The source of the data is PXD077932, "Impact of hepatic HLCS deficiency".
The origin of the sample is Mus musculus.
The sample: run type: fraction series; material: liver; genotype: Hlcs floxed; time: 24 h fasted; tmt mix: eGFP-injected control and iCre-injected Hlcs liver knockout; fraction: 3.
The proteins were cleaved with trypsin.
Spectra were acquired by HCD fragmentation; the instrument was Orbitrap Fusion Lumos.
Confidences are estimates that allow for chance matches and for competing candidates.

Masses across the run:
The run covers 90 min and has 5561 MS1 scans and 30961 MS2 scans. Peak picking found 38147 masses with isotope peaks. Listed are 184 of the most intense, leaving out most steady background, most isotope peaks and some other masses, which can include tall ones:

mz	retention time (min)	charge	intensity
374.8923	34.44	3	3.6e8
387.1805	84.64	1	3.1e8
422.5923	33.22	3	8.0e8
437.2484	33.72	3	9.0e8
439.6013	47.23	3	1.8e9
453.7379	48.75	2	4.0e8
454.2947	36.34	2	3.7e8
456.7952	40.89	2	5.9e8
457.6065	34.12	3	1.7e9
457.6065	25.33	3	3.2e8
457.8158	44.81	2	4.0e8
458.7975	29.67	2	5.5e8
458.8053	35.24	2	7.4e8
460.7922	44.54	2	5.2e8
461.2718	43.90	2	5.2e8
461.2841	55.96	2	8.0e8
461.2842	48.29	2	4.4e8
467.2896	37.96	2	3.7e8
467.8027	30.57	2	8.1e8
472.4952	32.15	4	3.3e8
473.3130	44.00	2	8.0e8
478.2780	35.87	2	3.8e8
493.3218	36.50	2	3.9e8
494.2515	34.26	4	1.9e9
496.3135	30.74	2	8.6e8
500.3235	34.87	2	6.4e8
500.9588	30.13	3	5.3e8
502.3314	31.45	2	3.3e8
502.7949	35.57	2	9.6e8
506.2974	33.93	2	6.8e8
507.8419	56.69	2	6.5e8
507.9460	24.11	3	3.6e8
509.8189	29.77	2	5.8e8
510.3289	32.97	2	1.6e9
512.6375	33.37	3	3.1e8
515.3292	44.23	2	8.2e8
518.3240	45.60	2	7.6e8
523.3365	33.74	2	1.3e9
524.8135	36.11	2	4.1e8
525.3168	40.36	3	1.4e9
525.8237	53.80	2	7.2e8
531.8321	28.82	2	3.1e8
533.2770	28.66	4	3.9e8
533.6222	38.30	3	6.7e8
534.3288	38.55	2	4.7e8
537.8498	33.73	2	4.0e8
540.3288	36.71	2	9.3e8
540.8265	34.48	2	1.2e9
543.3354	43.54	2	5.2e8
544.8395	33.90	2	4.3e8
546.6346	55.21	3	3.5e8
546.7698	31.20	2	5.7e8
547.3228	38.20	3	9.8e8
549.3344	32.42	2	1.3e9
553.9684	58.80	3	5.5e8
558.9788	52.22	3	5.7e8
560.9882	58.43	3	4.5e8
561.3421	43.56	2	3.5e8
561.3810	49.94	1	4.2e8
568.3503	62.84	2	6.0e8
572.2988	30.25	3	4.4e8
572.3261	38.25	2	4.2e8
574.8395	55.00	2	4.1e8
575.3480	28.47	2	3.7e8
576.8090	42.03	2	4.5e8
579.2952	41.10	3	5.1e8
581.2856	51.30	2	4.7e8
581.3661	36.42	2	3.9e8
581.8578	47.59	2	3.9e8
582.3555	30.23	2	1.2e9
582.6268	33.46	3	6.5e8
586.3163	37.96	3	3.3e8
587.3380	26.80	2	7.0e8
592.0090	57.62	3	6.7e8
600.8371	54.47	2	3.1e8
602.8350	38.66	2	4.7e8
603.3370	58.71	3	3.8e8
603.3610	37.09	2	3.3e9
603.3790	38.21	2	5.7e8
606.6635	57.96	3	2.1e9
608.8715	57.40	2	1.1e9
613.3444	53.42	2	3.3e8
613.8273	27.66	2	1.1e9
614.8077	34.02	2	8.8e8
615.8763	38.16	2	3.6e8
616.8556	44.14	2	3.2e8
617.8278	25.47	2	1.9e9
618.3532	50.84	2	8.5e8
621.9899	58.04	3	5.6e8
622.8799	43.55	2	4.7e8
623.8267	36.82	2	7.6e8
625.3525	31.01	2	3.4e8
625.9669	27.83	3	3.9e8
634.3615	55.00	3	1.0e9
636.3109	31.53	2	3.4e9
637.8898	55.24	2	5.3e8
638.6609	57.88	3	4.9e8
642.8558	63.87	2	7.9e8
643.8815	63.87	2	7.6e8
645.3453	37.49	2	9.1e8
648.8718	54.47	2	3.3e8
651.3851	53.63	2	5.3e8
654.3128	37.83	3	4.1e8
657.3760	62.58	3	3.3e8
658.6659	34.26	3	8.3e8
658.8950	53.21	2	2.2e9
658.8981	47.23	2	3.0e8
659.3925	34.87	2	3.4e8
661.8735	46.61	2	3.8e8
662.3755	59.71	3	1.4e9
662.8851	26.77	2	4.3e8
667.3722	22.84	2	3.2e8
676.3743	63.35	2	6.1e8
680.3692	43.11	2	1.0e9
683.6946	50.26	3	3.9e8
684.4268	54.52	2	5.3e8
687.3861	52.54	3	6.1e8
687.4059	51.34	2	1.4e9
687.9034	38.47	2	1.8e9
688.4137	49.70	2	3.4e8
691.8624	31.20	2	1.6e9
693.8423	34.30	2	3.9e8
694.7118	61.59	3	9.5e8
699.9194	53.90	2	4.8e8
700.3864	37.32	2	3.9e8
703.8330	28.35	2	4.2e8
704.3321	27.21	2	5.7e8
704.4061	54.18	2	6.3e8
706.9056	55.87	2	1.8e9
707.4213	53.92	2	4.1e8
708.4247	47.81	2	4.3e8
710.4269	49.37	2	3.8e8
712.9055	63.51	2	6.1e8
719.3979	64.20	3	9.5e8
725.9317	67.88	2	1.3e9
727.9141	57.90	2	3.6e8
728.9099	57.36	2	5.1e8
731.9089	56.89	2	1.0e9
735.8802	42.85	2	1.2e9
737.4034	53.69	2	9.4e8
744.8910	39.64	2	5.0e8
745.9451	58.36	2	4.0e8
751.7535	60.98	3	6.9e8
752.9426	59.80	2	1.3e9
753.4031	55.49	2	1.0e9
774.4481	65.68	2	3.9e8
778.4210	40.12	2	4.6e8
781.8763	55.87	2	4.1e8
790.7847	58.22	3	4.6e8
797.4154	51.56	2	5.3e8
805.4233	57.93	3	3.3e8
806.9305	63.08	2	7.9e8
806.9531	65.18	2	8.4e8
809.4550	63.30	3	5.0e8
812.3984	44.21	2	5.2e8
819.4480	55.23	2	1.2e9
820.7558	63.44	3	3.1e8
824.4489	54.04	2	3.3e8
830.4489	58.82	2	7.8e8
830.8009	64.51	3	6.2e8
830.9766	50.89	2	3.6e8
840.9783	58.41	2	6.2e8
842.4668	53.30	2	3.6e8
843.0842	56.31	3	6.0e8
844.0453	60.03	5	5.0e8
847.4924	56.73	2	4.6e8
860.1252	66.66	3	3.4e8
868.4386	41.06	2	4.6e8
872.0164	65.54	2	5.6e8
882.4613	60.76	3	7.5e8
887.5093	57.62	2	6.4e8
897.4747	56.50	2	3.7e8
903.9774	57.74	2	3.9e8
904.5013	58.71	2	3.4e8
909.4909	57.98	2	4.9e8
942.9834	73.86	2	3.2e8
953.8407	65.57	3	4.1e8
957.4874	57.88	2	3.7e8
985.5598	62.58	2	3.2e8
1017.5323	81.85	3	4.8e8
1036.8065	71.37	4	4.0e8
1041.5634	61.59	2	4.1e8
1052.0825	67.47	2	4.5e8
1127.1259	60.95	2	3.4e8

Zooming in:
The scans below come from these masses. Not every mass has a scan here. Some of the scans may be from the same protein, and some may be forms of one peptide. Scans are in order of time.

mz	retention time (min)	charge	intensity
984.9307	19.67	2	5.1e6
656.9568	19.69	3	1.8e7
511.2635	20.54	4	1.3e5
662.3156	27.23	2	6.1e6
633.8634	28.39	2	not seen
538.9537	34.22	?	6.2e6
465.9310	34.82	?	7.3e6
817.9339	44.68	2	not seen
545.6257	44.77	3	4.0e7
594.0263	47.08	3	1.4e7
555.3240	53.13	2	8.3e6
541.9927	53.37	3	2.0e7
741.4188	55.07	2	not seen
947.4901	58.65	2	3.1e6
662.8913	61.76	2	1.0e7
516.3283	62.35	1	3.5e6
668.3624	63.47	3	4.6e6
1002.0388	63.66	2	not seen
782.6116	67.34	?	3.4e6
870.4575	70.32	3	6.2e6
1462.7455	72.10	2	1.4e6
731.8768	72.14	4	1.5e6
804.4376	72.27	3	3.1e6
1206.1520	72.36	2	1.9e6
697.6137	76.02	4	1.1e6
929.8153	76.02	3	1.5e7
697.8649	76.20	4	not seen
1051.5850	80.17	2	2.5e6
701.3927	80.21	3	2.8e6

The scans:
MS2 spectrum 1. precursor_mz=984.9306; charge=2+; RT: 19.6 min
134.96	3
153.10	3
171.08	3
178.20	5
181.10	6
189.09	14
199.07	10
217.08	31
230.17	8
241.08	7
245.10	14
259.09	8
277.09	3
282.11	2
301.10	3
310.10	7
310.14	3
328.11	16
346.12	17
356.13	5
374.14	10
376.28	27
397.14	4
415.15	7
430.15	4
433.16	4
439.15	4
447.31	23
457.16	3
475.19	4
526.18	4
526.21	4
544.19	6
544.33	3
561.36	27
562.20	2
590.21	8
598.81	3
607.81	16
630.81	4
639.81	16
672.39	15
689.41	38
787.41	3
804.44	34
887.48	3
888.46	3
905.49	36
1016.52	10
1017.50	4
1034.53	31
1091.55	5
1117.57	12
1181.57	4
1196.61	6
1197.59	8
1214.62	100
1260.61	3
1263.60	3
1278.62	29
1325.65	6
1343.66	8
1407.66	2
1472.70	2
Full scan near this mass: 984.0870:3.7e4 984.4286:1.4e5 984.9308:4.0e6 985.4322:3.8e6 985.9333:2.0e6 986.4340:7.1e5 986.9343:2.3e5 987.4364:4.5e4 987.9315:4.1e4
Fragment annotation:
m/z 376.28: y1+
m/z 447.31: y2+
m/z 561.36: y3+
m/z 689.41: y4+
m/z 804.44: y5+
m/z 905.49: y6+
m/z 1034.53: y7+
m/z 1181.57: y8+
m/z 1278.62: y9+
m/z 639.81: y9++
m/z 1407.66: y10+
m/z 217.08: b2+
m/z 346.12: b3+
m/z 433.16: b4+
m/z 562.20: b5+
m/z 544.33: y3-NH3+
m/z 672.39: y4-NH3+
m/z 787.41: y5-NH3+
m/z 887.48: y6-H2O+
m/z 888.46: y6-NH3+
m/z 1016.52: y7-H2O+
m/z 1017.50: y7-NH3+
m/z 1117.57: y8-CH4SO+
m/z 1214.62: y9-CH4SO+
m/z 1260.61: y9-H2O+
m/z 607.81: y9-CH4SO++
m/z 630.81: y9-H2O++
m/z 1343.66: y10-CH4SO+
m/z 1472.70: y11-CH4SO+
m/z 199.07: b2-H2O+
m/z 328.11: b3-H2O+
m/z 415.15: b4-H2O+
m/z 544.19: b5-H2O+
m/z 189.09: a2+
m/z 241.08: internal EE-H2O
m/z 245.10: internal PM[Oxidation]
m/z 259.09: internal EE
m/z 277.09: internal M[Oxidation]E
m/z 356.13: internal EPM[Oxidation]-H2O
m/z 374.14: internal EPM[Oxidation]
m/z 475.19: internal PM[Oxidation]ET
m/z 590.21: internal PM[Oxidation]ETD
m/z 230.17: intact tag
Top candidate: SEESEEPM[Oxidation]ETDQNAK[TMT6plex] - 0.98
Source protein: Heat shock 70 kDa protein 4 (Hspa4, Q61316)

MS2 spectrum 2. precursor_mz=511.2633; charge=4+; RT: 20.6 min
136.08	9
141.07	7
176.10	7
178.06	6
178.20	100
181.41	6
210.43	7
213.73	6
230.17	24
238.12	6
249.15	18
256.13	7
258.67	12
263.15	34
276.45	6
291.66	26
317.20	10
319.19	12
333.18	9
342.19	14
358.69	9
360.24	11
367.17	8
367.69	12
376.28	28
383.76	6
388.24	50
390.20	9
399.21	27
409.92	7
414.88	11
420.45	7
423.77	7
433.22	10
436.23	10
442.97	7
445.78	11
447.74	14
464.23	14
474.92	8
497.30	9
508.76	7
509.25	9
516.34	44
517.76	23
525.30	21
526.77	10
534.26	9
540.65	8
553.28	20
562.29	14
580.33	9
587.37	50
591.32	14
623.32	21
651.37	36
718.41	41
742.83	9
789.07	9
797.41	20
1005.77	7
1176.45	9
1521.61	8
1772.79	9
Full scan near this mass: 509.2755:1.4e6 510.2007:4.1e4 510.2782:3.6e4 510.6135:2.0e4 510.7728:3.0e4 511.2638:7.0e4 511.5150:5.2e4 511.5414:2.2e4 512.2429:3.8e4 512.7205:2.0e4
Fragment annotation:
m/z 376.28: y1+
m/z 580.33: y3+
m/z 651.37: y4+
m/z 623.32: y10++
m/z 317.20: b1+
m/z 388.24: b2+
m/z 525.30: b3+
m/z 263.15: b3++
m/z 291.66: b4++
m/z 342.19: b5++
m/z 797.41: b6+
m/z 399.21: b6++
m/z 447.74: b7++
m/z 526.77: b9++
m/z 562.29: b10++
m/z 516.34: y3-CH4SO+
m/z 587.37: y4-CH4SO+
m/z 718.41: y5-CH4SO+
m/z 591.32: y10-CH4SO++
m/z 333.18: b5-H2O++
m/z 390.20: b6-H2O++
m/z 517.76: b9-H2O++
m/z 553.28: b10-H2O++
m/z 360.24: a2+
m/z 497.30: a3+
m/z 238.12: internal PAS-H2O
m/z 256.13: internal PAS
m/z 367.17: internal AHGT
m/z 464.23: internal PASAH
m/z 230.17: intact tag
Top candidate: [TMT6plex]-SAHGTNPASAHMAGM[Oxidation]K[TMT6plex] - 0.99
Source protein: Glycine dehydrogenase (decarboxylating), mitochondrial (Gldc, Q91W43)

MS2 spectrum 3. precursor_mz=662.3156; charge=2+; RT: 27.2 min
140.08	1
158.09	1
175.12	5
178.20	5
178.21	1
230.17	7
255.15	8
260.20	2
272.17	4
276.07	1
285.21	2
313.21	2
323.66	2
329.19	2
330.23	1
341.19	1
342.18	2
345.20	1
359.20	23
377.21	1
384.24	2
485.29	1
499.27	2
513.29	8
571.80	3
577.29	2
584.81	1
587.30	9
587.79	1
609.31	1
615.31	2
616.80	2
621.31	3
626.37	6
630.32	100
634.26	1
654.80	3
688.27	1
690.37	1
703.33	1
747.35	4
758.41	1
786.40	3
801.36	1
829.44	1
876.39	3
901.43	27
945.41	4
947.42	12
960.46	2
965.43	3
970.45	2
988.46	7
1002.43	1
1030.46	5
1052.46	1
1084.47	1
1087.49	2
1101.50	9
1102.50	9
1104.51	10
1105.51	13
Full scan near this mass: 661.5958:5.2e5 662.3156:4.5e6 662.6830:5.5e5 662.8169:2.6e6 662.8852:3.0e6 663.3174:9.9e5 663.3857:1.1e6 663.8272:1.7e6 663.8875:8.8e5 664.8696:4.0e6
Fragment annotation:
m/z 175.12: y1+
m/z 272.17: y2+
m/z 359.20: y3+
m/z 634.26: y5+
m/z 747.35: y6+
m/z 876.39: y7+
m/z 947.42: y8+
m/z 377.21: b1+
m/z 577.29: b3+
m/z 690.37: b4+
m/z 965.43: b6+
m/z 1052.46: b7+
m/z 158.09: y1-NH3+
m/z 255.15: y2-NH3+
m/z 341.19: y3-H2O+
m/z 342.18: y3-NH3+
m/z 384.24: b2-CH4SO+
m/z 513.29: b3-CH4SO+
m/z 626.37: b4-CH4SO+
m/z 786.40: b5-CH4SO+
m/z 901.43: b6-CH4SO+
m/z 988.46: b7-CH4SO+
m/z 630.32: prec-CH4SO++
m/z 230.17: intact tag
Top candidate: [TMT6plex]-M[Oxidation]AELC[Carbamidomethyl]DSPR - 0.99
Source protein: Caspase-8 (Casp8, O89110)

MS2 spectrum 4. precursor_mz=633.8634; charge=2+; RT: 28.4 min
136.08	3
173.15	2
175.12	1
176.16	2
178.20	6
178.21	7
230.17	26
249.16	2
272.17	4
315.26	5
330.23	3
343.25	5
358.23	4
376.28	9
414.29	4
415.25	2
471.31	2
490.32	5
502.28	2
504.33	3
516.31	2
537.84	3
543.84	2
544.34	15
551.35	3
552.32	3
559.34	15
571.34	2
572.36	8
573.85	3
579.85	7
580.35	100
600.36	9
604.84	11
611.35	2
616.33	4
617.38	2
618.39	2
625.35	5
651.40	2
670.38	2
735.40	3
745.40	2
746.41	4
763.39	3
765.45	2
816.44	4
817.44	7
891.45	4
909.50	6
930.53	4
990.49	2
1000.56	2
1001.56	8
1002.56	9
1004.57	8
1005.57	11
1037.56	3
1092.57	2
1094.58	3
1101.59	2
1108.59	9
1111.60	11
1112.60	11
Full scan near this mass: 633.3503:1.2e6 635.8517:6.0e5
Fragment annotation:
m/z 376.28: y1+
m/z 504.33: y2+
m/z 651.40: y3+
m/z 765.45: y4+
m/z 909.50: y6+
m/z 358.23: b1+
m/z 415.25: b2+
m/z 502.28: b3+
m/z 616.33: b4+
m/z 763.39: b5+
m/z 891.45: b6+
m/z 330.23: a1+
m/z 735.40: a5+
m/z 625.35: prec-NH3++
m/z 230.17: intact tag
Top candidate: [TMT6plex]-QGSNFQK[TMT6plex] - 0.85
Source protein: Caspase-8 (Casp8, O89110)

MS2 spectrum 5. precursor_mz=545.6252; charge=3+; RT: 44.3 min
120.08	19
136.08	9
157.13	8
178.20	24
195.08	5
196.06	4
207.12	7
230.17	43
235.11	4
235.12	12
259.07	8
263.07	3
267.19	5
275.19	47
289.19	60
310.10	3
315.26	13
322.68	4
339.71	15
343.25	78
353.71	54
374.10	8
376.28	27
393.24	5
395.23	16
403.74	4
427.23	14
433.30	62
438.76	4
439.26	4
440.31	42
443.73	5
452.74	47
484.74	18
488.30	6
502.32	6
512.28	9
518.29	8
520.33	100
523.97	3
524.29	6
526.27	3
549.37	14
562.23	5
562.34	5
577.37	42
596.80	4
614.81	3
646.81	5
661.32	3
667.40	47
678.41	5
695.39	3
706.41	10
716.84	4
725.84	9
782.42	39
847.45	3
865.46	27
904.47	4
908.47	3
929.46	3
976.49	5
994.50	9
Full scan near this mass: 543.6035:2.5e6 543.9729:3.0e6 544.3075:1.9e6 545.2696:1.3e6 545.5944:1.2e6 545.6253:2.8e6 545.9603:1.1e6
Fragment annotation:
m/z 376.28: y1+
m/z 433.30: y2+
m/z 520.33: y3+
m/z 667.40: y4+
m/z 782.42: y5+
m/z 929.46: y6+
m/z 646.81: y9++
m/z 343.25: b1+
m/z 440.31: b2+
m/z 577.37: b3+
m/z 289.19: b3++
m/z 706.41: b4+
m/z 353.71: b4++
m/z 427.23: b5++
m/z 484.74: b6++
m/z 502.32: y3-H2O+
m/z 865.46: y6-CH4SO+
m/z 994.50: y7-CH4SO+
m/z 614.81: y9-CH4SO++
m/z 904.47: b6-CH4SO+
m/z 315.26: a1+
m/z 549.37: a3+
m/z 678.41: a4+
m/z 524.29: prec-CH4SO+++
m/z 207.12: internal PH-CO
m/z 235.11: internal FS
m/z 235.12: internal PH
m/z 263.07: internal M[Oxidation]D
m/z 120.08: immonium F
m/z 230.17: intact tag
Top candidate: [TMT6plex]-LPHEM[Oxidation]DFSGK[TMT6plex] - 0.99
Source protein: Glycine dehydrogenase (decarboxylating), mitochondrial (Gldc, Q91W43)

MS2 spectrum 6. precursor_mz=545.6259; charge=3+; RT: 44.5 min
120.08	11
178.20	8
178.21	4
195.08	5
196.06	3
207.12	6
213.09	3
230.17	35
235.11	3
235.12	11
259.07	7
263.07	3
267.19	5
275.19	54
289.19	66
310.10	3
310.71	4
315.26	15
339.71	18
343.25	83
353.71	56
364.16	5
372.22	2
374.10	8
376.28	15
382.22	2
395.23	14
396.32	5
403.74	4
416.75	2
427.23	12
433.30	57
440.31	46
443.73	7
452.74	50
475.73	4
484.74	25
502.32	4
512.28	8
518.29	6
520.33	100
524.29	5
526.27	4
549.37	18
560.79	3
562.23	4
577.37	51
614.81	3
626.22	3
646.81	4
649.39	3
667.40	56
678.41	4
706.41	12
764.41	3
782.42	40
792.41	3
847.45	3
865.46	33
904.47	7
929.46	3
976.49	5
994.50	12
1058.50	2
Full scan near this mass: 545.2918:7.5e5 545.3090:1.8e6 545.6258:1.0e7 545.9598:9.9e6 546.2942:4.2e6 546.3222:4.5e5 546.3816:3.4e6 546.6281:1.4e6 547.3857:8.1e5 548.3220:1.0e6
Same precursor as scan 5 and at about the same time. The peaks in common include that scan's b6++, y1+, y2+, y3+, y4+, y5+, y6+ and y9++.
Fragment annotation:
m/z 376.28: y1+
m/z 433.30: y2+
m/z 520.33: y3+
m/z 667.40: y4+
m/z 782.42: y5+
m/z 929.46: y6+
m/z 1058.50: y7+
m/z 646.81: y9++
m/z 343.25: b1+
m/z 440.31: b2+
m/z 577.37: b3+
m/z 289.19: b3++
m/z 706.41: b4+
m/z 353.71: b4++
m/z 427.23: b5++
m/z 484.74: b6++
m/z 502.32: y3-H2O+
m/z 649.39: y4-H2O+
m/z 764.41: y5-H2O+
m/z 865.46: y6-CH4SO+
m/z 994.50: y7-CH4SO+
m/z 614.81: y9-CH4SO++
m/z 904.47: b6-CH4SO+
m/z 475.73: b6-H2O++
m/z 315.26: a1+
m/z 549.37: a3+
m/z 678.41: a4+
m/z 524.29: prec-CH4SO+++
m/z 207.12: internal PH-CO
m/z 235.11: internal FS
m/z 235.12: internal PH
m/z 263.07: internal M[Oxidation]D
m/z 364.16: internal PHE
m/z 626.22: internal PHEM[Oxidation]D
m/z 120.08: immonium F
m/z 230.17: intact tag
Top candidate: [TMT6plex]-LPHEM[Oxidation]DFSGK[TMT6plex] - 0.99
Source protein: Glycine dehydrogenase (decarboxylating), mitochondrial (Gldc, Q91W43)

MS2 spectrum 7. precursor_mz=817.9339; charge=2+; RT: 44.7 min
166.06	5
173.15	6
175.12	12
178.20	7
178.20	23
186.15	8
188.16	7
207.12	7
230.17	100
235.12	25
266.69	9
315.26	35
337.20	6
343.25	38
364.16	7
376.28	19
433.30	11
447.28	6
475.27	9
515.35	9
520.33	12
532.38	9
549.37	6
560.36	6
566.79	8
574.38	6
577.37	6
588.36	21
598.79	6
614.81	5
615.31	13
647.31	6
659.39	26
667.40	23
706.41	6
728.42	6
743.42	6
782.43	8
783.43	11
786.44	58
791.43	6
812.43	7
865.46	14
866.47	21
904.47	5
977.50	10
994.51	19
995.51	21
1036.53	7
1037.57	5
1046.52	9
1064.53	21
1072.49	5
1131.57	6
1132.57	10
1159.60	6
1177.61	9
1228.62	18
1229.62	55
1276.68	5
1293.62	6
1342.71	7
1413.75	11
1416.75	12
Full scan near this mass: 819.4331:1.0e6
The same neutral mass as scan 5, at another charge and at about the same time. The peaks in common include scan 5's b1+, b3+, b4+, y1+, y2+, y3+, y4+ and y5+.
Fragment annotation:
m/z 376.28: y1+
m/z 433.30: y2+
m/z 520.33: y3+
m/z 667.40: y4+
m/z 782.43: y5+
m/z 343.25: b1+
m/z 577.37: b3+
m/z 706.41: b4+
m/z 865.46: y6-CH4SO+
m/z 994.51: y7-CH4SO+
m/z 1131.57: y8-CH4SO+
m/z 1228.62: y9-CH4SO+
m/z 904.47: b6-CH4SO+
m/z 315.26: a1+
m/z 549.37: a3+
m/z 230.17: intact tag
m/z 995.51: y7-CH4SO+ iso1
Top candidate: [TMT6plex]-LPHEM[Oxidation]DFSGK[TMT6plex] - 0.99
Source protein: Glycine dehydrogenase (decarboxylating), mitochondrial (Gldc, Q91W43)

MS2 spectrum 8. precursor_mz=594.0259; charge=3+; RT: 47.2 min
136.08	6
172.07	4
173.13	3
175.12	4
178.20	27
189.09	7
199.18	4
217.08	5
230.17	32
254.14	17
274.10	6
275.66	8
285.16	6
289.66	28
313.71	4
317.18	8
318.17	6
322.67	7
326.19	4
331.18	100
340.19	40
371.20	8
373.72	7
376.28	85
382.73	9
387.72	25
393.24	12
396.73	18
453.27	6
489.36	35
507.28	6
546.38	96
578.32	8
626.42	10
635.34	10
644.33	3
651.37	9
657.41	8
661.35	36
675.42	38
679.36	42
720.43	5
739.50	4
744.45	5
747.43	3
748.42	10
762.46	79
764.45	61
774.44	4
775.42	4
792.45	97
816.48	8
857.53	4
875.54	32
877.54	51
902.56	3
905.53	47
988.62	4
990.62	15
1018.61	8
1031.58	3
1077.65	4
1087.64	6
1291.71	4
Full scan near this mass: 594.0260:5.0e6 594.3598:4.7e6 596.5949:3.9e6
Fragment annotation:
m/z 376.28: y1+
m/z 489.36: y2+
m/z 546.38: y3+
m/z 675.42: y4+
m/z 762.46: y5+
m/z 875.54: y6+
m/z 988.62: y7+
m/z 393.24: b3+
m/z 507.28: b4+
m/z 254.14: b4++
m/z 578.32: b5+
m/z 289.66: b5++
m/z 679.36: b6+
m/z 340.19: b6++
m/z 792.45: b7+
m/z 396.73: b7++
m/z 905.53: b8+
m/z 453.27: b8++
m/z 1018.61: b9+
m/z 1291.71: b12+
m/z 657.41: y4-H2O+
m/z 744.45: y5-H2O+
m/z 857.53: y6-H2O+
m/z 661.35: b6-H2O+
m/z 331.18: b6-H2O++
m/z 774.44: b7-H2O+
m/z 775.42: b7-NH3+
m/z 387.72: b7-H2O++
m/z 1087.64: b10-H2O+
m/z 651.37: a6+
m/z 764.45: a7+
m/z 877.54: a8+
m/z 990.62: a9+
m/z 189.09: internal SE-CO
m/z 217.08: internal SE
m/z 274.10: internal SEG
m/z 230.17: intact tag
Top candidate: RVHNATLILSEGLK[TMT6plex] - 0.99
Source protein: Glycine dehydrogenase (decarboxylating), mitochondrial (Gldc, Q91W43)

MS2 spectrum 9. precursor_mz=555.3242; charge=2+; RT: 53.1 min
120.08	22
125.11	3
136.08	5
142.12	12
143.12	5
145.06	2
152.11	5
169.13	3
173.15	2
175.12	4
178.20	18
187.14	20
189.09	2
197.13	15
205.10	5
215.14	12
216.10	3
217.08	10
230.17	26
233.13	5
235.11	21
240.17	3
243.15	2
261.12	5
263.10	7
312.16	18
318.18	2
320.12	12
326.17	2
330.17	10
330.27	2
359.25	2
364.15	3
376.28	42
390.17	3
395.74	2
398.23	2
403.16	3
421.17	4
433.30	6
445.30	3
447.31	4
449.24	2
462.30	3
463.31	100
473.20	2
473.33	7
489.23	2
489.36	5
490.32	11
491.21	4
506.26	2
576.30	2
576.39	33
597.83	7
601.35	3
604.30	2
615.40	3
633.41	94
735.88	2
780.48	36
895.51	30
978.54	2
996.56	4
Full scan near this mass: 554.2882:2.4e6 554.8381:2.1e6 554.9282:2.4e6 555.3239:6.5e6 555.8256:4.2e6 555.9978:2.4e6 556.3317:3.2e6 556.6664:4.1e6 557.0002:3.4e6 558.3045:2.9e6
Fragment annotation:
m/z 376.28: y1+
m/z 463.31: y2+
m/z 576.39: y3+
m/z 633.41: y4+
m/z 780.48: y5+
m/z 895.51: y6+
m/z 996.56: y7+
m/z 215.14: b2+
m/z 330.17: b3+
m/z 359.25: y1-NH3+
m/z 445.30: y2-H2O+
m/z 615.40: y4-H2O+
m/z 978.54: y7-H2O+
m/z 197.13: b2-H2O+
m/z 312.16: b3-H2O+
m/z 187.14: a2+
m/z 189.09: internal TD-CO
m/z 205.10: internal FG
m/z 217.08: internal TD
m/z 235.11: internal DF-CO
m/z 263.10: internal DF
m/z 318.18: internal FGL
m/z 320.12: internal DFG
m/z 364.15: internal TDF
m/z 421.17: internal TDFG
m/z 120.08: immonium F
m/z 230.17: intact tag
Top candidate: LTDFGLSK[TMT6plex] - 0.35; else ITDFGLSK[TMT6plex] - 0.30; else LTDFGISK[TMT6plex] - 0.30
The I/L forms fit the peaks equally well.
Source protein: Ribosomal protein S6 kinase alpha-1 (Rps6ka1, P18653) (or a close relative)

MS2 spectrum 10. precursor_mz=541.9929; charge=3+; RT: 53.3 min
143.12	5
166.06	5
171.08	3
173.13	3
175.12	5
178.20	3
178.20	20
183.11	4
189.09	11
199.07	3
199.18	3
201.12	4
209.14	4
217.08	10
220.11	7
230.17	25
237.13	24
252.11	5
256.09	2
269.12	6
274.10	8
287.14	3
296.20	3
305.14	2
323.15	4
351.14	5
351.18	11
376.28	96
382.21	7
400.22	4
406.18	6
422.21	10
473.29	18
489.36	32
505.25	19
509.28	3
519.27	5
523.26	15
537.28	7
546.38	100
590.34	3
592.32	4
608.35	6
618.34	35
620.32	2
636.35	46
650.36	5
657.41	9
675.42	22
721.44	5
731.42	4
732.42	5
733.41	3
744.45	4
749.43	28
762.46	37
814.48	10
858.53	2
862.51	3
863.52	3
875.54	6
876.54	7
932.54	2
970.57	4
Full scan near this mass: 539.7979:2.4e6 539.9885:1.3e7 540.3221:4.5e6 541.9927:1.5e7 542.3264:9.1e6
Against scan 8, the neutral mass is about 156.10 Da lighter. Recurring here: that scan's y1+, y2+, y3+, y4+, y5+ and y6+. Moved by the same mass: that scan's b3+ to 237.13 (b2+ here), b4+ to 351.18 (b3+ here), b5+ to 422.21 (b4+ here), b6+ to 523.26 (b5+ here), b7+ to 636.35 (b6+ here).
Fragment annotation:
m/z 376.28: y1+
m/z 489.36: y2+
m/z 546.38: y3+
m/z 675.42: y4+
m/z 762.46: y5+
m/z 875.54: y6+
m/z 237.13: b2+
m/z 351.18: b3+
m/z 422.21: b4+
m/z 523.26: b5+
m/z 636.35: b6+
m/z 749.43: b7+
m/z 862.51: b8+
m/z 657.41: y4-H2O+
m/z 744.45: y5-H2O+
m/z 505.25: b5-H2O+
m/z 618.34: b6-H2O+
m/z 731.42: b7-H2O+
m/z 209.14: a2+
m/z 608.35: a6+
m/z 721.44: a7+
m/z 173.13: internal LS-CO
m/z 183.11: internal LS-H2O
m/z 189.09: internal SE-CO
m/z 199.07: internal SE-H2O
m/z 201.12: internal LS
m/z 217.08: internal SE
m/z 252.11: internal HN
m/z 256.09: internal SEG-H2O
m/z 269.12: internal NAT-H2O
m/z 274.10: internal SEG
m/z 287.14: internal NAT
m/z 323.15: internal HNA
m/z 400.22: internal NATL
m/z 230.17: intact tag
m/z 876.54: y6+ iso1
Top candidate: VHNATLILSEGLK[TMT6plex] - 0.99
Source protein: Glycine dehydrogenase (decarboxylating), mitochondrial (Gldc, Q91W43)

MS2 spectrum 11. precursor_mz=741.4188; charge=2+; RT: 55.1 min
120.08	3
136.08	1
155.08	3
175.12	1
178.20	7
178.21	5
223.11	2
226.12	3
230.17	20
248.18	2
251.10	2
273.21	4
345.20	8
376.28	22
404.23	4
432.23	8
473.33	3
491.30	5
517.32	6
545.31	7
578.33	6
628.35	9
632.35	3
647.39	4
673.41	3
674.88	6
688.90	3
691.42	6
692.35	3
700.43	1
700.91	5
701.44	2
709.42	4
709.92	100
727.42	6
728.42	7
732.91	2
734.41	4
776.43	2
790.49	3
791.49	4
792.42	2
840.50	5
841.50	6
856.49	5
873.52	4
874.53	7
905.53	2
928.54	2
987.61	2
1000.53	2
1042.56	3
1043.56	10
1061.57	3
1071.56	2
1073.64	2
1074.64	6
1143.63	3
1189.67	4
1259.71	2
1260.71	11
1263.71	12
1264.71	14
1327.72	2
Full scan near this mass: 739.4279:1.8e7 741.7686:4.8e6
Fragment annotation:
m/z 376.28: y1+
m/z 491.30: y2+
m/z 578.33: y3+
m/z 691.42: y4+
m/z 790.49: y5+
m/z 345.20: b1+
m/z 432.23: b2+
m/z 545.31: b3+
m/z 692.35: b4+
m/z 673.41: y4-H2O+
m/z 873.52: y6-CH4SO+
m/z 1073.64: y8-CH4SO+
m/z 628.35: b4-CH4SO+
m/z 727.42: b5-CH4SO+
m/z 840.50: b6-CH4SO+
m/z 1042.56: b8-CH4SO+
m/z 404.23: a2+
m/z 517.32: a3+
m/z 709.42: prec-CH4SO++
m/z 230.17: intact tag
Top candidate: [TMT6plex]-DSLM[Oxidation]VLSDK[TMT6plex] - 0.99
Source protein: Cyclic GMP-AMP phosphodiesterase SMPDL3A (Smpdl3a, P70158)

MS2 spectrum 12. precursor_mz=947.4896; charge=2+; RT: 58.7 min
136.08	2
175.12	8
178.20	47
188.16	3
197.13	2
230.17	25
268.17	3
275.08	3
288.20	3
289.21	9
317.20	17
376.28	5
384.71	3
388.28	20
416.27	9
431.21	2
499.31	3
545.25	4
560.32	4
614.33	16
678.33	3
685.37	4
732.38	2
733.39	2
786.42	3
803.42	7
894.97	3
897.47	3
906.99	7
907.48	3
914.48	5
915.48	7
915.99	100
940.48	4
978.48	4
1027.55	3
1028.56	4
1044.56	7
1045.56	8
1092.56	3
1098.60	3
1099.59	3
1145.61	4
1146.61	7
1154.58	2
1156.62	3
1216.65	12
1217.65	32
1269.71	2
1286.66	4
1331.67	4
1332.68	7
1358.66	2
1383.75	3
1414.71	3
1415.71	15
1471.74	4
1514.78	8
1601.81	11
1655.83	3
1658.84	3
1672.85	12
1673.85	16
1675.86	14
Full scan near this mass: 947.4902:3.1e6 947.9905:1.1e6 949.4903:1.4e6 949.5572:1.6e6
Fragment annotation:
m/z 175.12: y1+
m/z 288.20: y2+
m/z 732.38: y6+
m/z 803.42: y7+
m/z 1044.56: y9+
m/z 1145.61: y10+
m/z 1216.65: y11+
m/z 1331.67: y12+
m/z 317.20: b1+
m/z 416.27: b2+
m/z 678.33: b4+
m/z 978.48: b7+
m/z 431.21: y3-NH3+
m/z 545.25: y4-NH3+
m/z 1414.71: y13-CH4SO+
m/z 499.31: b3-CH4SO+
m/z 614.33: b4-CH4SO+
m/z 685.37: b5-CH4SO+
m/z 786.42: b6-CH4SO+
m/z 914.48: b7-CH4SO+
m/z 1098.60: b9-CH4SO+
m/z 289.21: a1+
m/z 388.28: a2+
m/z 230.17: intact tag
m/z 1045.56: y9+ iso1
m/z 1099.59: b9-CH4SO+ iso1
m/z 1332.68: y12+ iso1
Top candidate: [TMT6plex]-SVM[Oxidation]DATQIAGLNC[Carbamidomethyl]LR - 0.99
Source protein: Heat shock 70 kDa protein 4 (Hspa4, Q61316)

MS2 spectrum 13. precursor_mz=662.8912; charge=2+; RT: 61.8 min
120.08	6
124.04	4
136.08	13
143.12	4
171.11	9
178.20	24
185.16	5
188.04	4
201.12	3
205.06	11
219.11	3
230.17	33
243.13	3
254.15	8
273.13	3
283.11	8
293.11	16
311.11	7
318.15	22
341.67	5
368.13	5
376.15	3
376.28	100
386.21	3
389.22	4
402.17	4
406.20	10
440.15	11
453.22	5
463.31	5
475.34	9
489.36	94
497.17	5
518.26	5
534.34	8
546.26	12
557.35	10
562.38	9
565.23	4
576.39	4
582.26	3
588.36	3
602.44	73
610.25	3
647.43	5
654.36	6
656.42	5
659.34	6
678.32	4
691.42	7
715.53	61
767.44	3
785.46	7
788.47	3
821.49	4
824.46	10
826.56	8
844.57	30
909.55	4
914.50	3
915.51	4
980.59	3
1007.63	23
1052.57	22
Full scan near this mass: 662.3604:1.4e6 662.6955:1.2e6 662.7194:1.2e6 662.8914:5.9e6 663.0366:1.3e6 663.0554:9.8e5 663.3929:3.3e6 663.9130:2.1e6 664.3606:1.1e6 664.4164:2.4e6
Fragment annotation:
m/z 376.28: y1+
m/z 489.36: y2+
m/z 602.44: y3+
m/z 715.53: y4+
m/z 844.57: y5+
m/z 1007.63: y6+
m/z 171.11: b2+
m/z 318.15: b3+
m/z 610.25: b5+
m/z 826.56: y5-H2O+
m/z 254.15: b3-CH4SO+
m/z 546.26: b5-CH4SO+
m/z 659.34: b6-CH4SO+
m/z 143.12: a2+
m/z 582.26: a5+
m/z 205.06: internal GM[Oxidation]
m/z 243.13: internal EL
m/z 283.11: internal M[Oxidation]Y-CO
m/z 293.11: internal YE
m/z 311.11: internal M[Oxidation]Y
m/z 368.13: internal GM[Oxidation]Y
m/z 406.20: internal YEL
m/z 440.15: internal M[Oxidation]YE
m/z 497.17: internal GM[Oxidation]YE
m/z 136.08: immonium Y
m/z 230.17: intact tag
Top candidate: LGM[Oxidation]YELLLK[TMT6plex] - 0.99
Source protein: Inter alpha-trypsin inhibitor, heavy chain 4 (Itih4, A6X935)

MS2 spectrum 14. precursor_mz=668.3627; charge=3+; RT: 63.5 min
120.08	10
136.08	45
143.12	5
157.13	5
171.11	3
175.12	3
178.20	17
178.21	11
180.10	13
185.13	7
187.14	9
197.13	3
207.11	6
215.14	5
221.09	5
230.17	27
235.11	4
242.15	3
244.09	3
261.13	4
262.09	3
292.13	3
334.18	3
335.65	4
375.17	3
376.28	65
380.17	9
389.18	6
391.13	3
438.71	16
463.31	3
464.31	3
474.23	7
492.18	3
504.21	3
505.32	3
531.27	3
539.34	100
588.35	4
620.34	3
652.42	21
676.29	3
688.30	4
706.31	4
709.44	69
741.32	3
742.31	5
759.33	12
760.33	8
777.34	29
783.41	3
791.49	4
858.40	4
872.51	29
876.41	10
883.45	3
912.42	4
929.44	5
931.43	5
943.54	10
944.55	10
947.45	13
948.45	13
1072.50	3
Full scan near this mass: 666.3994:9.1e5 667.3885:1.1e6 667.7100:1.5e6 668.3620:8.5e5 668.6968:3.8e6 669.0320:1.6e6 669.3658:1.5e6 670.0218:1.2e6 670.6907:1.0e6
Fragment annotation:
m/z 376.28: y1+
m/z 539.34: y2+
m/z 652.42: y3+
m/z 709.44: y4+
m/z 872.51: y5+
m/z 943.54: y6+
m/z 261.13: b2+
m/z 375.17: b3+
m/z 504.21: b4+
m/z 706.31: b6+
m/z 777.34: b7+
m/z 876.41: b8+
m/z 947.45: b9+
m/z 197.13: b2-CH4SO+
m/z 688.30: b6-H2O+
m/z 759.33: b7-H2O+
m/z 858.40: b8-H2O+
m/z 883.45: b9-CH4SO+
m/z 929.44: b9-H2O+
m/z 143.12: internal AV-CO
m/z 157.13: internal AL-CO
m/z 171.11: internal AV
m/z 185.13: internal AL
m/z 207.11: internal AY-CO
m/z 221.09: internal YG
m/z 235.11: internal AY
m/z 242.15: internal AVA
m/z 244.09: internal NE
m/z 262.09: internal M[Oxidation]N
m/z 292.13: internal AYG
m/z 334.18: internal YGI
m/z 391.13: internal M[Oxidation]NE
m/z 492.18: internal M[Oxidation]NET
m/z 136.08: immonium Y
m/z 230.17: intact tag
m/z 944.55: y6+ iso1
m/z 948.45: b9+ iso1
Top candidate: LM[Oxidation]NETTAVALAYGIYK[TMT6plex] - 0.99
Source protein: Heat shock 70 kDa protein 4 (Hspa4, Q61316) (or a close relative)

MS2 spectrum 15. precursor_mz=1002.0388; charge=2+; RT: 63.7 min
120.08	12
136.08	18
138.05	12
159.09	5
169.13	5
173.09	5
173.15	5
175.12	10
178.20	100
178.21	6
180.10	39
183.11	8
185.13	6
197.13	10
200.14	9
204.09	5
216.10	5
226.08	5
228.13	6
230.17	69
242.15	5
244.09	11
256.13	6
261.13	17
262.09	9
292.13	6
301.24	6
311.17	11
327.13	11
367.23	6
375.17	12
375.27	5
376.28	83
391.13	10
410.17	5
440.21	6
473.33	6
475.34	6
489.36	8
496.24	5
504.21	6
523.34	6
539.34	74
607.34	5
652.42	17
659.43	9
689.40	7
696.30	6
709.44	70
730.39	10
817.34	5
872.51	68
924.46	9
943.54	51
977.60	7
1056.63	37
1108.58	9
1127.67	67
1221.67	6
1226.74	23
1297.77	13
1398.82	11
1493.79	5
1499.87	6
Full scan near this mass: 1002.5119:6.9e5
The same neutral mass as scan 14, at another charge and at about the same time. Shared peaks include scan 14's b3+, b4+, y1+, y2+, y3+, y4+, y5+ and y6+.
Fragment annotation:
m/z 376.28: y1+
m/z 539.34: y2+
m/z 652.42: y3+
m/z 709.44: y4+
m/z 872.51: y5+
m/z 943.54: y6+
m/z 1056.63: y7+
m/z 1127.67: y8+
m/z 1226.74: y9+
m/z 1297.77: y10+
m/z 1398.82: y11+
m/z 1499.87: y12+
m/z 261.13: b2+
m/z 375.17: b3+
m/z 504.21: b4+
m/z 197.13: b2-CH4SO+
m/z 311.17: b3-CH4SO+
m/z 440.21: b4-CH4SO+
m/z 173.09: internal TA
m/z 185.13: internal AL
m/z 216.10: internal NE-CO
m/z 226.08: internal NE-H2O
m/z 242.15: internal AVA
m/z 244.09: internal NE
m/z 262.09: internal M[Oxidation]N
m/z 292.13: internal AYG
m/z 391.13: internal M[Oxidation]NE
m/z 136.08: immonium Y
m/z 230.17: intact tag
Top candidate: LM[Oxidation]NETTAVALAYGIYK[TMT6plex] - 0.99
Source protein: Heat shock 70 kDa protein 4 (Hspa4, Q61316) (or a close relative)

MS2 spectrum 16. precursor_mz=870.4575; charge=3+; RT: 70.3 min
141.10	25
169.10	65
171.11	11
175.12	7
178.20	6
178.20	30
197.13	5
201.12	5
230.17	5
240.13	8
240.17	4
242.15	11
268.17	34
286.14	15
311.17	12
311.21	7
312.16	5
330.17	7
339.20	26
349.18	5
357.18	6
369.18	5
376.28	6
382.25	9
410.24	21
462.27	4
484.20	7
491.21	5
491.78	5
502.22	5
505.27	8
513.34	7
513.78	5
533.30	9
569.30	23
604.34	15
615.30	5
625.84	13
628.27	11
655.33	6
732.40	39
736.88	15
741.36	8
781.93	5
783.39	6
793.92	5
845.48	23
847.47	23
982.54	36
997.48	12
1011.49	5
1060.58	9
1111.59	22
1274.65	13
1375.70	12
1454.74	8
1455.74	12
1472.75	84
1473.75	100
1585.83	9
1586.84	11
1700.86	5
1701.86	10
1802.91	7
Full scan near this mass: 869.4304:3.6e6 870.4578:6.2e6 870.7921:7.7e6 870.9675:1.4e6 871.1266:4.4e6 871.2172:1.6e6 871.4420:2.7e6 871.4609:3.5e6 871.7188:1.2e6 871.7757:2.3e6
Fragment annotation:
m/z 175.12: y1+
m/z 736.88: y14++
m/z 171.11: b2+
m/z 569.30: b11++
m/z 1455.74: y14-NH3+
Top candidate: GLGLDDALEPRQASQGMVGQLAARR - 0.50; else [TMT6plex]-PGPC[Carbamidomethyl]RSPRPGPATAPAPPPSQER - 0.15
The evidence is split between these peptides.
Source protein: RuvB-like 2 (Ruvbl2, Q9WTM5), if the peptide is right

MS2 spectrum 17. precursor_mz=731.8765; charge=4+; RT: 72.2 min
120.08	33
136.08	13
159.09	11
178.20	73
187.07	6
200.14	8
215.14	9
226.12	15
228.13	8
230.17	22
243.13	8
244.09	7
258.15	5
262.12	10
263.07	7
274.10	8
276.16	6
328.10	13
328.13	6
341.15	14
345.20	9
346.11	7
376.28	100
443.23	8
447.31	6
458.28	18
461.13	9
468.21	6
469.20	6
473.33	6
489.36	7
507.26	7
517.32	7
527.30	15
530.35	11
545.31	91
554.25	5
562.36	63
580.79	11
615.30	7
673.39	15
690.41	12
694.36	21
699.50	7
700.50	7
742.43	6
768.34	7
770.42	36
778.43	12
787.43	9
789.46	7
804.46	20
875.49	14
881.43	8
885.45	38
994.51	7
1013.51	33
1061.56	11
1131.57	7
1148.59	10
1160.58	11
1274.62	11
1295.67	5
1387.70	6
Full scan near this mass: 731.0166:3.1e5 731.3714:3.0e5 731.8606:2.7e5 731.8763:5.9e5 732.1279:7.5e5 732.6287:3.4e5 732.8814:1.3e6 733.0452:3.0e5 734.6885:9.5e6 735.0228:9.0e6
Fragment annotation:
m/z 376.28: y1+
m/z 562.36: y2+
m/z 690.41: y3+
m/z 804.46: y4+
m/z 875.49: y5+
m/z 1061.56: y7+
m/z 1148.59: y8+
m/z 1295.67: y9+
m/z 345.20: b1+
m/z 458.28: b2+
m/z 545.31: b3+
m/z 770.42: b5+
m/z 885.45: b6+
m/z 1013.51: b7+
m/z 1160.58: b8+
m/z 1274.62: b9+
m/z 1387.70: b10+
m/z 673.39: y3-NH3+
m/z 787.43: y4-NH3+
m/z 1131.57: y8-NH3+
m/z 527.30: b3-H2O+
m/z 517.32: a3+
m/z 742.43: a5+
m/z 187.07: internal GE
m/z 200.14: internal NL-CO
m/z 215.14: internal IE-CO
m/z 226.12: internal PQ
m/z 228.13: internal NL
m/z 243.13: internal IE
m/z 244.09: internal QD
m/z 262.12: internal FN
m/z 274.10: internal SGE
m/z 341.15: internal PQD
m/z 469.20: internal PQDQ
m/z 120.08: immonium F
m/z 159.09: immonium W
m/z 230.17: intact tag
Top candidate: [TMT6plex]-DLSPQDQFNLIEFSGEANQWK[TMT6plex] - 0.99
Source protein: Inter alpha-trypsin inhibitor, heavy chain 4 (Itih4, A6X935)

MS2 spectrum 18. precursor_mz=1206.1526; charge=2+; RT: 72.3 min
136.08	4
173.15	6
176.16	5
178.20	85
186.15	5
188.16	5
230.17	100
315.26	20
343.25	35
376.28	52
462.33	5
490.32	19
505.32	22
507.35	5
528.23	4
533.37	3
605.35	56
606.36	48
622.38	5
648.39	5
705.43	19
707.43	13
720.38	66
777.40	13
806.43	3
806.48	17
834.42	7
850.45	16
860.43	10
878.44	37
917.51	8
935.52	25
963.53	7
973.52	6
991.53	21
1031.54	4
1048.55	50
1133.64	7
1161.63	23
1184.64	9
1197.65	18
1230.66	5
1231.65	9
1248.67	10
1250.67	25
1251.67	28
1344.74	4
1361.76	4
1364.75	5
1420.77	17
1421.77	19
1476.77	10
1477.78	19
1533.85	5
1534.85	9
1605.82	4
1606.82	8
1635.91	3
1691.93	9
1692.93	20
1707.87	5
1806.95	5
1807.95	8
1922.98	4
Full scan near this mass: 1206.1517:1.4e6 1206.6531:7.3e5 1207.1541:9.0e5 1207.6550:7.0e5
Fragment annotation:
m/z 376.28: y1+
m/z 505.32: y2+
m/z 606.36: y3+
m/z 705.43: y4+
m/z 806.48: y5+
m/z 935.52: y6+
m/z 1250.67: y9+
m/z 1420.77: y11+
m/z 1533.85: y12+
m/z 1691.93: y14+
m/z 1806.95: y15+
m/z 343.25: b1+
m/z 490.32: b2+
m/z 605.35: b3+
m/z 720.38: b4+
m/z 777.40: b5+
m/z 878.44: b6+
m/z 991.53: b7+
m/z 1048.55: b8+
m/z 1161.63: b9+
m/z 1248.67: b10+
m/z 1361.76: b11+
m/z 1476.77: b12+
m/z 1605.82: b13+
m/z 917.51: y6-H2O+
m/z 860.43: b6-H2O+
m/z 973.52: b7-H2O+
m/z 1230.66: b10-H2O+
m/z 315.26: a1+
m/z 462.33: a2+
m/z 850.45: a6+
m/z 963.53: a7+
m/z 1133.64: a9+
m/z 1197.65: prec-NH3++
m/z 230.17: intact tag
m/z 1251.67: y9+ iso1
m/z 1421.77: y11+ iso1
m/z 1534.85: y12+ iso1
m/z 1606.82: b13+ iso1
m/z 1807.95: y15+ iso1
Top candidate: [TMT6plex]-LFDDGTLGISLDETVTEK[TMT6plex] - 0.99
Source protein: Glycine dehydrogenase (decarboxylating), mitochondrial (Gldc, Q91W43)

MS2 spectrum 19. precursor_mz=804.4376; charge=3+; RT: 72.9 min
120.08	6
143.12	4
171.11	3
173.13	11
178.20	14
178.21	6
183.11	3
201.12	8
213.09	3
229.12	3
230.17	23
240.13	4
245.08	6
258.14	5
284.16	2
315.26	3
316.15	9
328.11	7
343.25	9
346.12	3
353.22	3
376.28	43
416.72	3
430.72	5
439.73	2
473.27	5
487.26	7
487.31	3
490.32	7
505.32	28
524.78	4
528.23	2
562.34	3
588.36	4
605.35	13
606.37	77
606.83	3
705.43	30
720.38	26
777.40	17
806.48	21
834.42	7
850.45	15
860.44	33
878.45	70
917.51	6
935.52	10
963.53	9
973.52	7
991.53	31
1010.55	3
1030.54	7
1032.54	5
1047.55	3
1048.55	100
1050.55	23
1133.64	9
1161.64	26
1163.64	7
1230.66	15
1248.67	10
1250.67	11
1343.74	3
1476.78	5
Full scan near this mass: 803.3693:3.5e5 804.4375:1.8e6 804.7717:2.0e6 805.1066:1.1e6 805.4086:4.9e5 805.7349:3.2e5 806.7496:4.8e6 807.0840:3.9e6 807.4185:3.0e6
Same neutral mass as scan 18, at another charge. The peaks in common include scan 18's b12+, y1+, y2+, y3+, y4+, y5+, y6+ and y9+.
Fragment annotation:
m/z 376.28: y1+
m/z 505.32: y2+
m/z 606.37: y3+
m/z 705.43: y4+
m/z 353.22: y4++
m/z 806.48: y5+
m/z 935.52: y6+
m/z 1050.55: y7+
m/z 1163.64: y8+
m/z 1250.67: y9+
m/z 343.25: b1+
m/z 490.32: b2+
m/z 605.35: b3+
m/z 720.38: b4+
m/z 777.40: b5+
m/z 878.45: b6+
m/z 991.53: b7+
m/z 1048.55: b8+
m/z 1161.64: b9+
m/z 1248.67: b10+
m/z 1476.78: b12+
m/z 487.31: y2-H2O+
m/z 588.36: y3-H2O+
m/z 917.51: y6-H2O+
m/z 1032.54: y7-H2O+
m/z 860.44: b6-H2O+
m/z 973.52: b7-H2O+
m/z 1030.54: b8-H2O+
m/z 1230.66: b10-H2O+
m/z 1343.74: b11-H2O+
m/z 315.26: a1+
m/z 850.45: a6+
m/z 963.53: a7+
m/z 1133.64: a9+
m/z 143.12: internal LG-CO
m/z 171.11: internal LG
m/z 173.13: internal IS-CO
m/z 183.11: internal IS-H2O
m/z 201.12: internal IS
m/z 229.12: internal LD
m/z 240.13: internal GIS-H2O
m/z 245.08: internal DE
m/z 258.14: internal GIS
m/z 316.15: internal SLD
m/z 328.11: internal DET-H2O
m/z 346.12: internal DET
m/z 120.08: immonium F
m/z 230.17: intact tag
Top candidate: [TMT6plex]-LFDDGTLGISLDETVTEK[TMT6plex] - 0.99
Source protein: Glycine dehydrogenase (decarboxylating), mitochondrial (Gldc, Q91W43)

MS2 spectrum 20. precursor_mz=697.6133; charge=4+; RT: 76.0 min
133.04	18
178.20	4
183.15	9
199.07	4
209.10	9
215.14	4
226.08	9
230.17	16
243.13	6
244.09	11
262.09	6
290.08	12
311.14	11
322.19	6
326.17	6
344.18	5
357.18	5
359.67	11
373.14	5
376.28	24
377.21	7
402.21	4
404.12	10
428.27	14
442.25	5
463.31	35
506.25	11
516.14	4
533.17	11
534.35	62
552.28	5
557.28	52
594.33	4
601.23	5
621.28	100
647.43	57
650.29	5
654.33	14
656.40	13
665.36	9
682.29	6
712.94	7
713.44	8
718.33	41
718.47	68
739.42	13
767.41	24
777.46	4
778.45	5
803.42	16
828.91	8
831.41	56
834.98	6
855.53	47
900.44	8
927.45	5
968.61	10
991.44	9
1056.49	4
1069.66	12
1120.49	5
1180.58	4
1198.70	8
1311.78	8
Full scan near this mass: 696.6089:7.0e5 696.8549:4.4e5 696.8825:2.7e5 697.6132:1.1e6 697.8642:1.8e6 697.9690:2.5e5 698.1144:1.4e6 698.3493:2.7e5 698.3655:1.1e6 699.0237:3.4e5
Fragment annotation:
m/z 376.28: y1+
m/z 463.31: y2+
m/z 534.35: y3+
m/z 647.43: y4+
m/z 718.47: y5+
m/z 855.53: y6+
m/z 428.27: y6++
m/z 968.61: y7+
m/z 1069.66: y8+
m/z 1198.70: y9+
m/z 1311.78: y10+
m/z 656.40: y10++
m/z 712.94: y11++
m/z 777.46: y12++
m/z 377.21: b1+
m/z 506.25: b2+
m/z 621.28: b3+
m/z 718.33: b4+
m/z 831.41: b5+
m/z 991.44: b6+
m/z 1120.49: b7+
m/z 442.25: b2-CH4SO+
m/z 557.28: b3-CH4SO+
m/z 654.33: b4-CH4SO+
m/z 767.41: b5-CH4SO+
m/z 927.45: b6-CH4SO+
m/z 1056.49: b7-CH4SO+
m/z 803.42: a5+
m/z 209.10: internal HA
m/z 215.14: internal TL
m/z 226.08: internal EN-H2O
m/z 243.13: internal EI
m/z 244.09: internal EN
m/z 262.09: internal C[Carbamidomethyl]E-CO
m/z 290.08: internal C[Carbamidomethyl]E
m/z 322.19: internal LHA
m/z 326.17: internal DPI
m/z 344.18: internal LET
m/z 357.18: internal NEI
m/z 373.14: internal ENE
m/z 404.12: internal C[Carbamidomethyl]EN
m/z 533.17: internal C[Carbamidomethyl]ENE
m/z 133.04: immonium C(cam)
m/z 230.17: intact tag
m/z 713.44: y11++ iso1
Top candidate: [TMT6plex]-M[Oxidation]EDPIC[Carbamidomethyl]ENEILETLHAIASK[TMT6plex] - 0.99
Source protein: Glycine dehydrogenase (decarboxylating), mitochondrial (Gldc, Q91W43)

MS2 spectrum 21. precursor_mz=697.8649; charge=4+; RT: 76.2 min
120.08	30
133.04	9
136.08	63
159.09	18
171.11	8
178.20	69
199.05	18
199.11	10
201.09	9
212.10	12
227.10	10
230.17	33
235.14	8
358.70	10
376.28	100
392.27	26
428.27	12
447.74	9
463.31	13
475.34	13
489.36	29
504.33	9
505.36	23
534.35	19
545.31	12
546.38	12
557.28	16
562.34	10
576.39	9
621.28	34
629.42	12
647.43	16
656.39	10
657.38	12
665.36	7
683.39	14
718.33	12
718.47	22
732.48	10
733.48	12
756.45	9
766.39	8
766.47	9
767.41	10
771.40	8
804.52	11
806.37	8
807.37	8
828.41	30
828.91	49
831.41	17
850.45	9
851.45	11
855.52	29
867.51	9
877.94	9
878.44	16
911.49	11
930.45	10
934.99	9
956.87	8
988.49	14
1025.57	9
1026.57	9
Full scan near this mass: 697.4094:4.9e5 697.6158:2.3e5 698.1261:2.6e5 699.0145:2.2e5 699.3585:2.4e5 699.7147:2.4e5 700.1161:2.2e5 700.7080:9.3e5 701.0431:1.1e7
Fragment annotation:
m/z 376.28: y1+
m/z 463.31: y2+
m/z 534.35: y3+
m/z 647.43: y4+
m/z 718.47: y5+
m/z 855.52: y6+
m/z 428.27: y6++
m/z 656.39: y10++
m/z 621.28: b3+
m/z 718.33: b4+
m/z 831.41: b5+
m/z 629.42: y4-H2O+
m/z 557.28: b3-CH4SO+
m/z 767.41: b5-CH4SO+
m/z 133.04: immonium C(cam)
m/z 230.17: intact tag
Top candidate: [TMT6plex]-M[Oxidation]EDPIC[Carbamidomethyl]ENEILETLHAIASK[TMT6plex] picked at isotope +1 - 0.99
Source protein: Glycine dehydrogenase (decarboxylating), mitochondrial (Gldc, Q91W43)

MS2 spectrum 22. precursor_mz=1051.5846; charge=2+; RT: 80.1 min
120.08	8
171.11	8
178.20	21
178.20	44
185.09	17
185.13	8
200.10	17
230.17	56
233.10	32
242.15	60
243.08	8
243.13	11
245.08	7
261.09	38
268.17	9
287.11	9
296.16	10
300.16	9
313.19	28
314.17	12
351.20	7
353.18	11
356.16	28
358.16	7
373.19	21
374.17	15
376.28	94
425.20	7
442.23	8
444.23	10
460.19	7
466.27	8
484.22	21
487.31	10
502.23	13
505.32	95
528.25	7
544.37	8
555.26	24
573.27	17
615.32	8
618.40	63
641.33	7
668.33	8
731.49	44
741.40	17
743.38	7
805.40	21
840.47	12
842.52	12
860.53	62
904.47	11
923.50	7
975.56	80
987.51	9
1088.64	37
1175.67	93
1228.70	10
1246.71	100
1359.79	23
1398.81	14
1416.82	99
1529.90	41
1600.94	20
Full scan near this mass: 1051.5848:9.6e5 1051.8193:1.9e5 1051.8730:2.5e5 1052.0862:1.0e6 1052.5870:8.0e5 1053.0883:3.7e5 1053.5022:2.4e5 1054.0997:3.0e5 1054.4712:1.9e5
Fragment annotation:
m/z 376.28: y1+
m/z 505.32: y2+
m/z 618.40: y3+
m/z 731.49: y4+
m/z 860.53: y5+
m/z 975.56: y6+
m/z 1088.64: y7+
m/z 1175.67: y8+
m/z 1246.71: y9+
m/z 1359.79: y10+
m/z 1416.82: y11+
m/z 1529.90: y12+
m/z 1600.94: y13+
m/z 261.09: b2+
m/z 374.17: b3+
m/z 502.23: b4+
m/z 573.27: b5+
m/z 743.38: b7+
m/z 487.31: y2-H2O+
m/z 842.52: y5-H2O+
m/z 1228.70: y9-H2O+
m/z 1398.81: y11-H2O+
m/z 243.08: b2-H2O+
m/z 356.16: b3-H2O+
m/z 484.22: b4-H2O+
m/z 555.26: b5-H2O+
m/z 233.10: a2+
m/z 171.11: internal LG
m/z 185.13: internal AL
m/z 200.10: internal QA
m/z 242.15: internal LQ
m/z 243.13: internal EL
m/z 245.08: internal DE
m/z 313.19: internal LQA
m/z 358.16: internal IDE
m/z 373.19: internal MLQ
m/z 444.23: internal MLQA
m/z 230.17: intact tag
Top candidate: EMLQALGLASIDELIEK[TMT6plex] - 0.99
Source protein: Glycine dehydrogenase (decarboxylating), mitochondrial (Gldc, Q91W43)

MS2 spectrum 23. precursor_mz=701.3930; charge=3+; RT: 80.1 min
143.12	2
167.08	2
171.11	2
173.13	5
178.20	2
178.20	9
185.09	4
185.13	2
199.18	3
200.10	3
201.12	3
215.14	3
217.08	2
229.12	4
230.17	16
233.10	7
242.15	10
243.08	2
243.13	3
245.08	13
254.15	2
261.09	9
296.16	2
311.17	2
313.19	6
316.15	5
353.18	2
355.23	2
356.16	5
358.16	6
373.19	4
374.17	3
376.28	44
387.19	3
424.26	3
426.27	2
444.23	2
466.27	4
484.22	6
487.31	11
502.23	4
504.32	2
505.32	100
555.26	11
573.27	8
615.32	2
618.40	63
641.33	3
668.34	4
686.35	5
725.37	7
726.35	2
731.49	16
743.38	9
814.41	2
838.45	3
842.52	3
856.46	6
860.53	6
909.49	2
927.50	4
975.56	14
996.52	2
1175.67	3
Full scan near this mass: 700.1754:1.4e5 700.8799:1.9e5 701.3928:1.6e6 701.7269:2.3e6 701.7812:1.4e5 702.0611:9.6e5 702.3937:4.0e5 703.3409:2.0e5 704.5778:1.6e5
Same neutral mass as scan 22, at another charge and at about the same time. The peaks in common include that scan's b7+, y1+, y2+, y3+, y4+, y5+, y6+ and y8+.
Fragment annotation:
m/z 376.28: y1+
m/z 505.32: y2+
m/z 618.40: y3+
m/z 731.49: y4+
m/z 860.53: y5+
m/z 975.56: y6+
m/z 1175.67: y8+
m/z 261.09: b2+
m/z 374.17: b3+
m/z 502.23: b4+
m/z 573.27: b5+
m/z 686.35: b6+
m/z 743.38: b7+
m/z 856.46: b8+
m/z 927.50: b9+
m/z 487.31: y2-H2O+
m/z 842.52: y5-H2O+
m/z 243.08: b2-H2O+
m/z 356.16: b3-H2O+
m/z 484.22: b4-H2O+
m/z 555.26: b5-H2O+
m/z 668.34: b6-H2O+
m/z 725.37: b7-H2O+
m/z 726.35: b7-NH3+
m/z 838.45: b8-H2O+
m/z 909.49: b9-H2O+
m/z 996.52: b10-H2O+
m/z 233.10: a2+
m/z 143.12: internal LG-CO
m/z 171.11: internal LG
m/z 173.13: internal SI-CO
m/z 185.13: internal AL
m/z 200.10: internal QA
m/z 201.12: internal SI
m/z 215.14: internal EL-CO
m/z 217.08: internal DE-CO
m/z 229.12: internal ID
m/z 242.15: internal LQ
m/z 243.13: internal EL
m/z 245.08: internal DE
m/z 313.19: internal LQA
m/z 316.15: internal SID
m/z 355.23: internal ALGL
m/z 358.16: internal IDE
m/z 373.19: internal MLQ
m/z 387.19: internal ASID
m/z 426.27: internal LQAL
m/z 444.23: internal MLQA
m/z 230.17: intact tag
Top candidate: EMLQALGLASIDELIEK[TMT6plex] - 0.99
Source protein: Glycine dehydrogenase (decarboxylating), mitochondrial (Gldc, Q91W43)

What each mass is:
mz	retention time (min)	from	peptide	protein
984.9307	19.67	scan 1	SEESEEPM[Oxidation]ETDQNAK[TMT6plex]	Hspa4
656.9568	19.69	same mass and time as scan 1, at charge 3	SEESEEPM[Oxidation]ETDQNAK[TMT6plex]	Hspa4
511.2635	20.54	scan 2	[TMT6plex]-SAHGTNPASAHMAGM[Oxidation]K[TMT6plex]	Gldc
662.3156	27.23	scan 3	[TMT6plex]-M[Oxidation]AELC[Carbamidomethyl]DSPR	Casp8
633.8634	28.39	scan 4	[TMT6plex]-QGSNFQK[TMT6plex]	Casp8
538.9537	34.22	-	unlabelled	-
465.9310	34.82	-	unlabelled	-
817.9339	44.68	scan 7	[TMT6plex]-LPHEM[Oxidation]DFSGK[TMT6plex]	Gldc
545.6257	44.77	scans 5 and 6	[TMT6plex]-LPHEM[Oxidation]DFSGK[TMT6plex]	Gldc
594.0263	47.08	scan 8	RVHNATLILSEGLK[TMT6plex]	Gldc
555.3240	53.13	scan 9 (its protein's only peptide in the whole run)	LTDFGLSK[TMT6plex] (I or L uncertain)	Rps6ka1 (or a close relative) (rests on one peptide)
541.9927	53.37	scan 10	VHNATLILSEGLK[TMT6plex]	Gldc
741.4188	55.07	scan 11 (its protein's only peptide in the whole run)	[TMT6plex]-DSLM[Oxidation]VLSDK[TMT6plex]	Smpdl3a (rests on one peptide)
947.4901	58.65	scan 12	[TMT6plex]-SVM[Oxidation]DATQIAGLNC[Carbamidomethyl]LR	Hspa4
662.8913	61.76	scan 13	LGM[Oxidation]YELLLK[TMT6plex]	Itih4
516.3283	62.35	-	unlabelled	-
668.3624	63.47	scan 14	LM[Oxidation]NETTAVALAYGIYK[TMT6plex]	Hspa4 (or a close relative)
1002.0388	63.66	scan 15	LM[Oxidation]NETTAVALAYGIYK[TMT6plex]	Hspa4 (or a close relative)
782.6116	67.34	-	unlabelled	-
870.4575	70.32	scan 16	GLGLDDALEPRQASQGMVGQLAARR (uncertain)	Ruvbl2, if the peptide is right
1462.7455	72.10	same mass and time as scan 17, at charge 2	[TMT6plex]-DLSPQDQFNLIEFSGEANQWK[TMT6plex]	Itih4
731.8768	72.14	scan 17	[TMT6plex]-DLSPQDQFNLIEFSGEANQWK[TMT6plex]	Itih4
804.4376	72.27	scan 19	[TMT6plex]-LFDDGTLGISLDETVTEK[TMT6plex]	Gldc
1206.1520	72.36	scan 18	[TMT6plex]-LFDDGTLGISLDETVTEK[TMT6plex]	Gldc
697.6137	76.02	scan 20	[TMT6plex]-M[Oxidation]EDPIC[Carbamidomethyl]ENEILETLHAIASK[TMT6plex]	Gldc
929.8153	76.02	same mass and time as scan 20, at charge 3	[TMT6plex]-M[Oxidation]EDPIC[Carbamidomethyl]ENEILETLHAIASK[TMT6plex]	Gldc
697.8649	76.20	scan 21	[TMT6plex]-M[Oxidation]EDPIC[Carbamidomethyl]ENEILETLHAIASK[TMT6plex] picked at isotope +1	Gldc
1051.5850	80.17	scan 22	EMLQALGLASIDELIEK[TMT6plex]	Gldc
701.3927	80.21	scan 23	EMLQALGLASIDELIEK[TMT6plex]	Gldc

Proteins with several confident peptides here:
- Scans 1, 12, 14 and 15: 3 peptides of Heat shock 70 kDa protein 4 (Hspa4, Q61316). These scans cover residues 155-185 and 503-517 of its 841 residues. 1 of the peptides could also come from a close relative.
- Scans 2, 5, 6, 7, 8, 10, 18, 19, 20, 21, 22 and 23: 7 peptides of Glycine dehydrogenase (decarboxylating), mitochondrial (Gldc, Q91W43). These scans cover residues 82-98, 112-131, 253-262, 415-428, 467-484 and 654-669 of its 1025 residues.
- Scans 3 and 4: 2 peptides of Caspase-8 (Casp8, O89110). These scans cover residues 207-215 and 363-369 of its 480 residues.
- Scans 13 and 17: 2 peptides of Inter alpha-trypsin inhibitor, heavy chain 4 (Itih4, A6X935). These scans cover residues 154-162 and 303-323 of its 942 residues.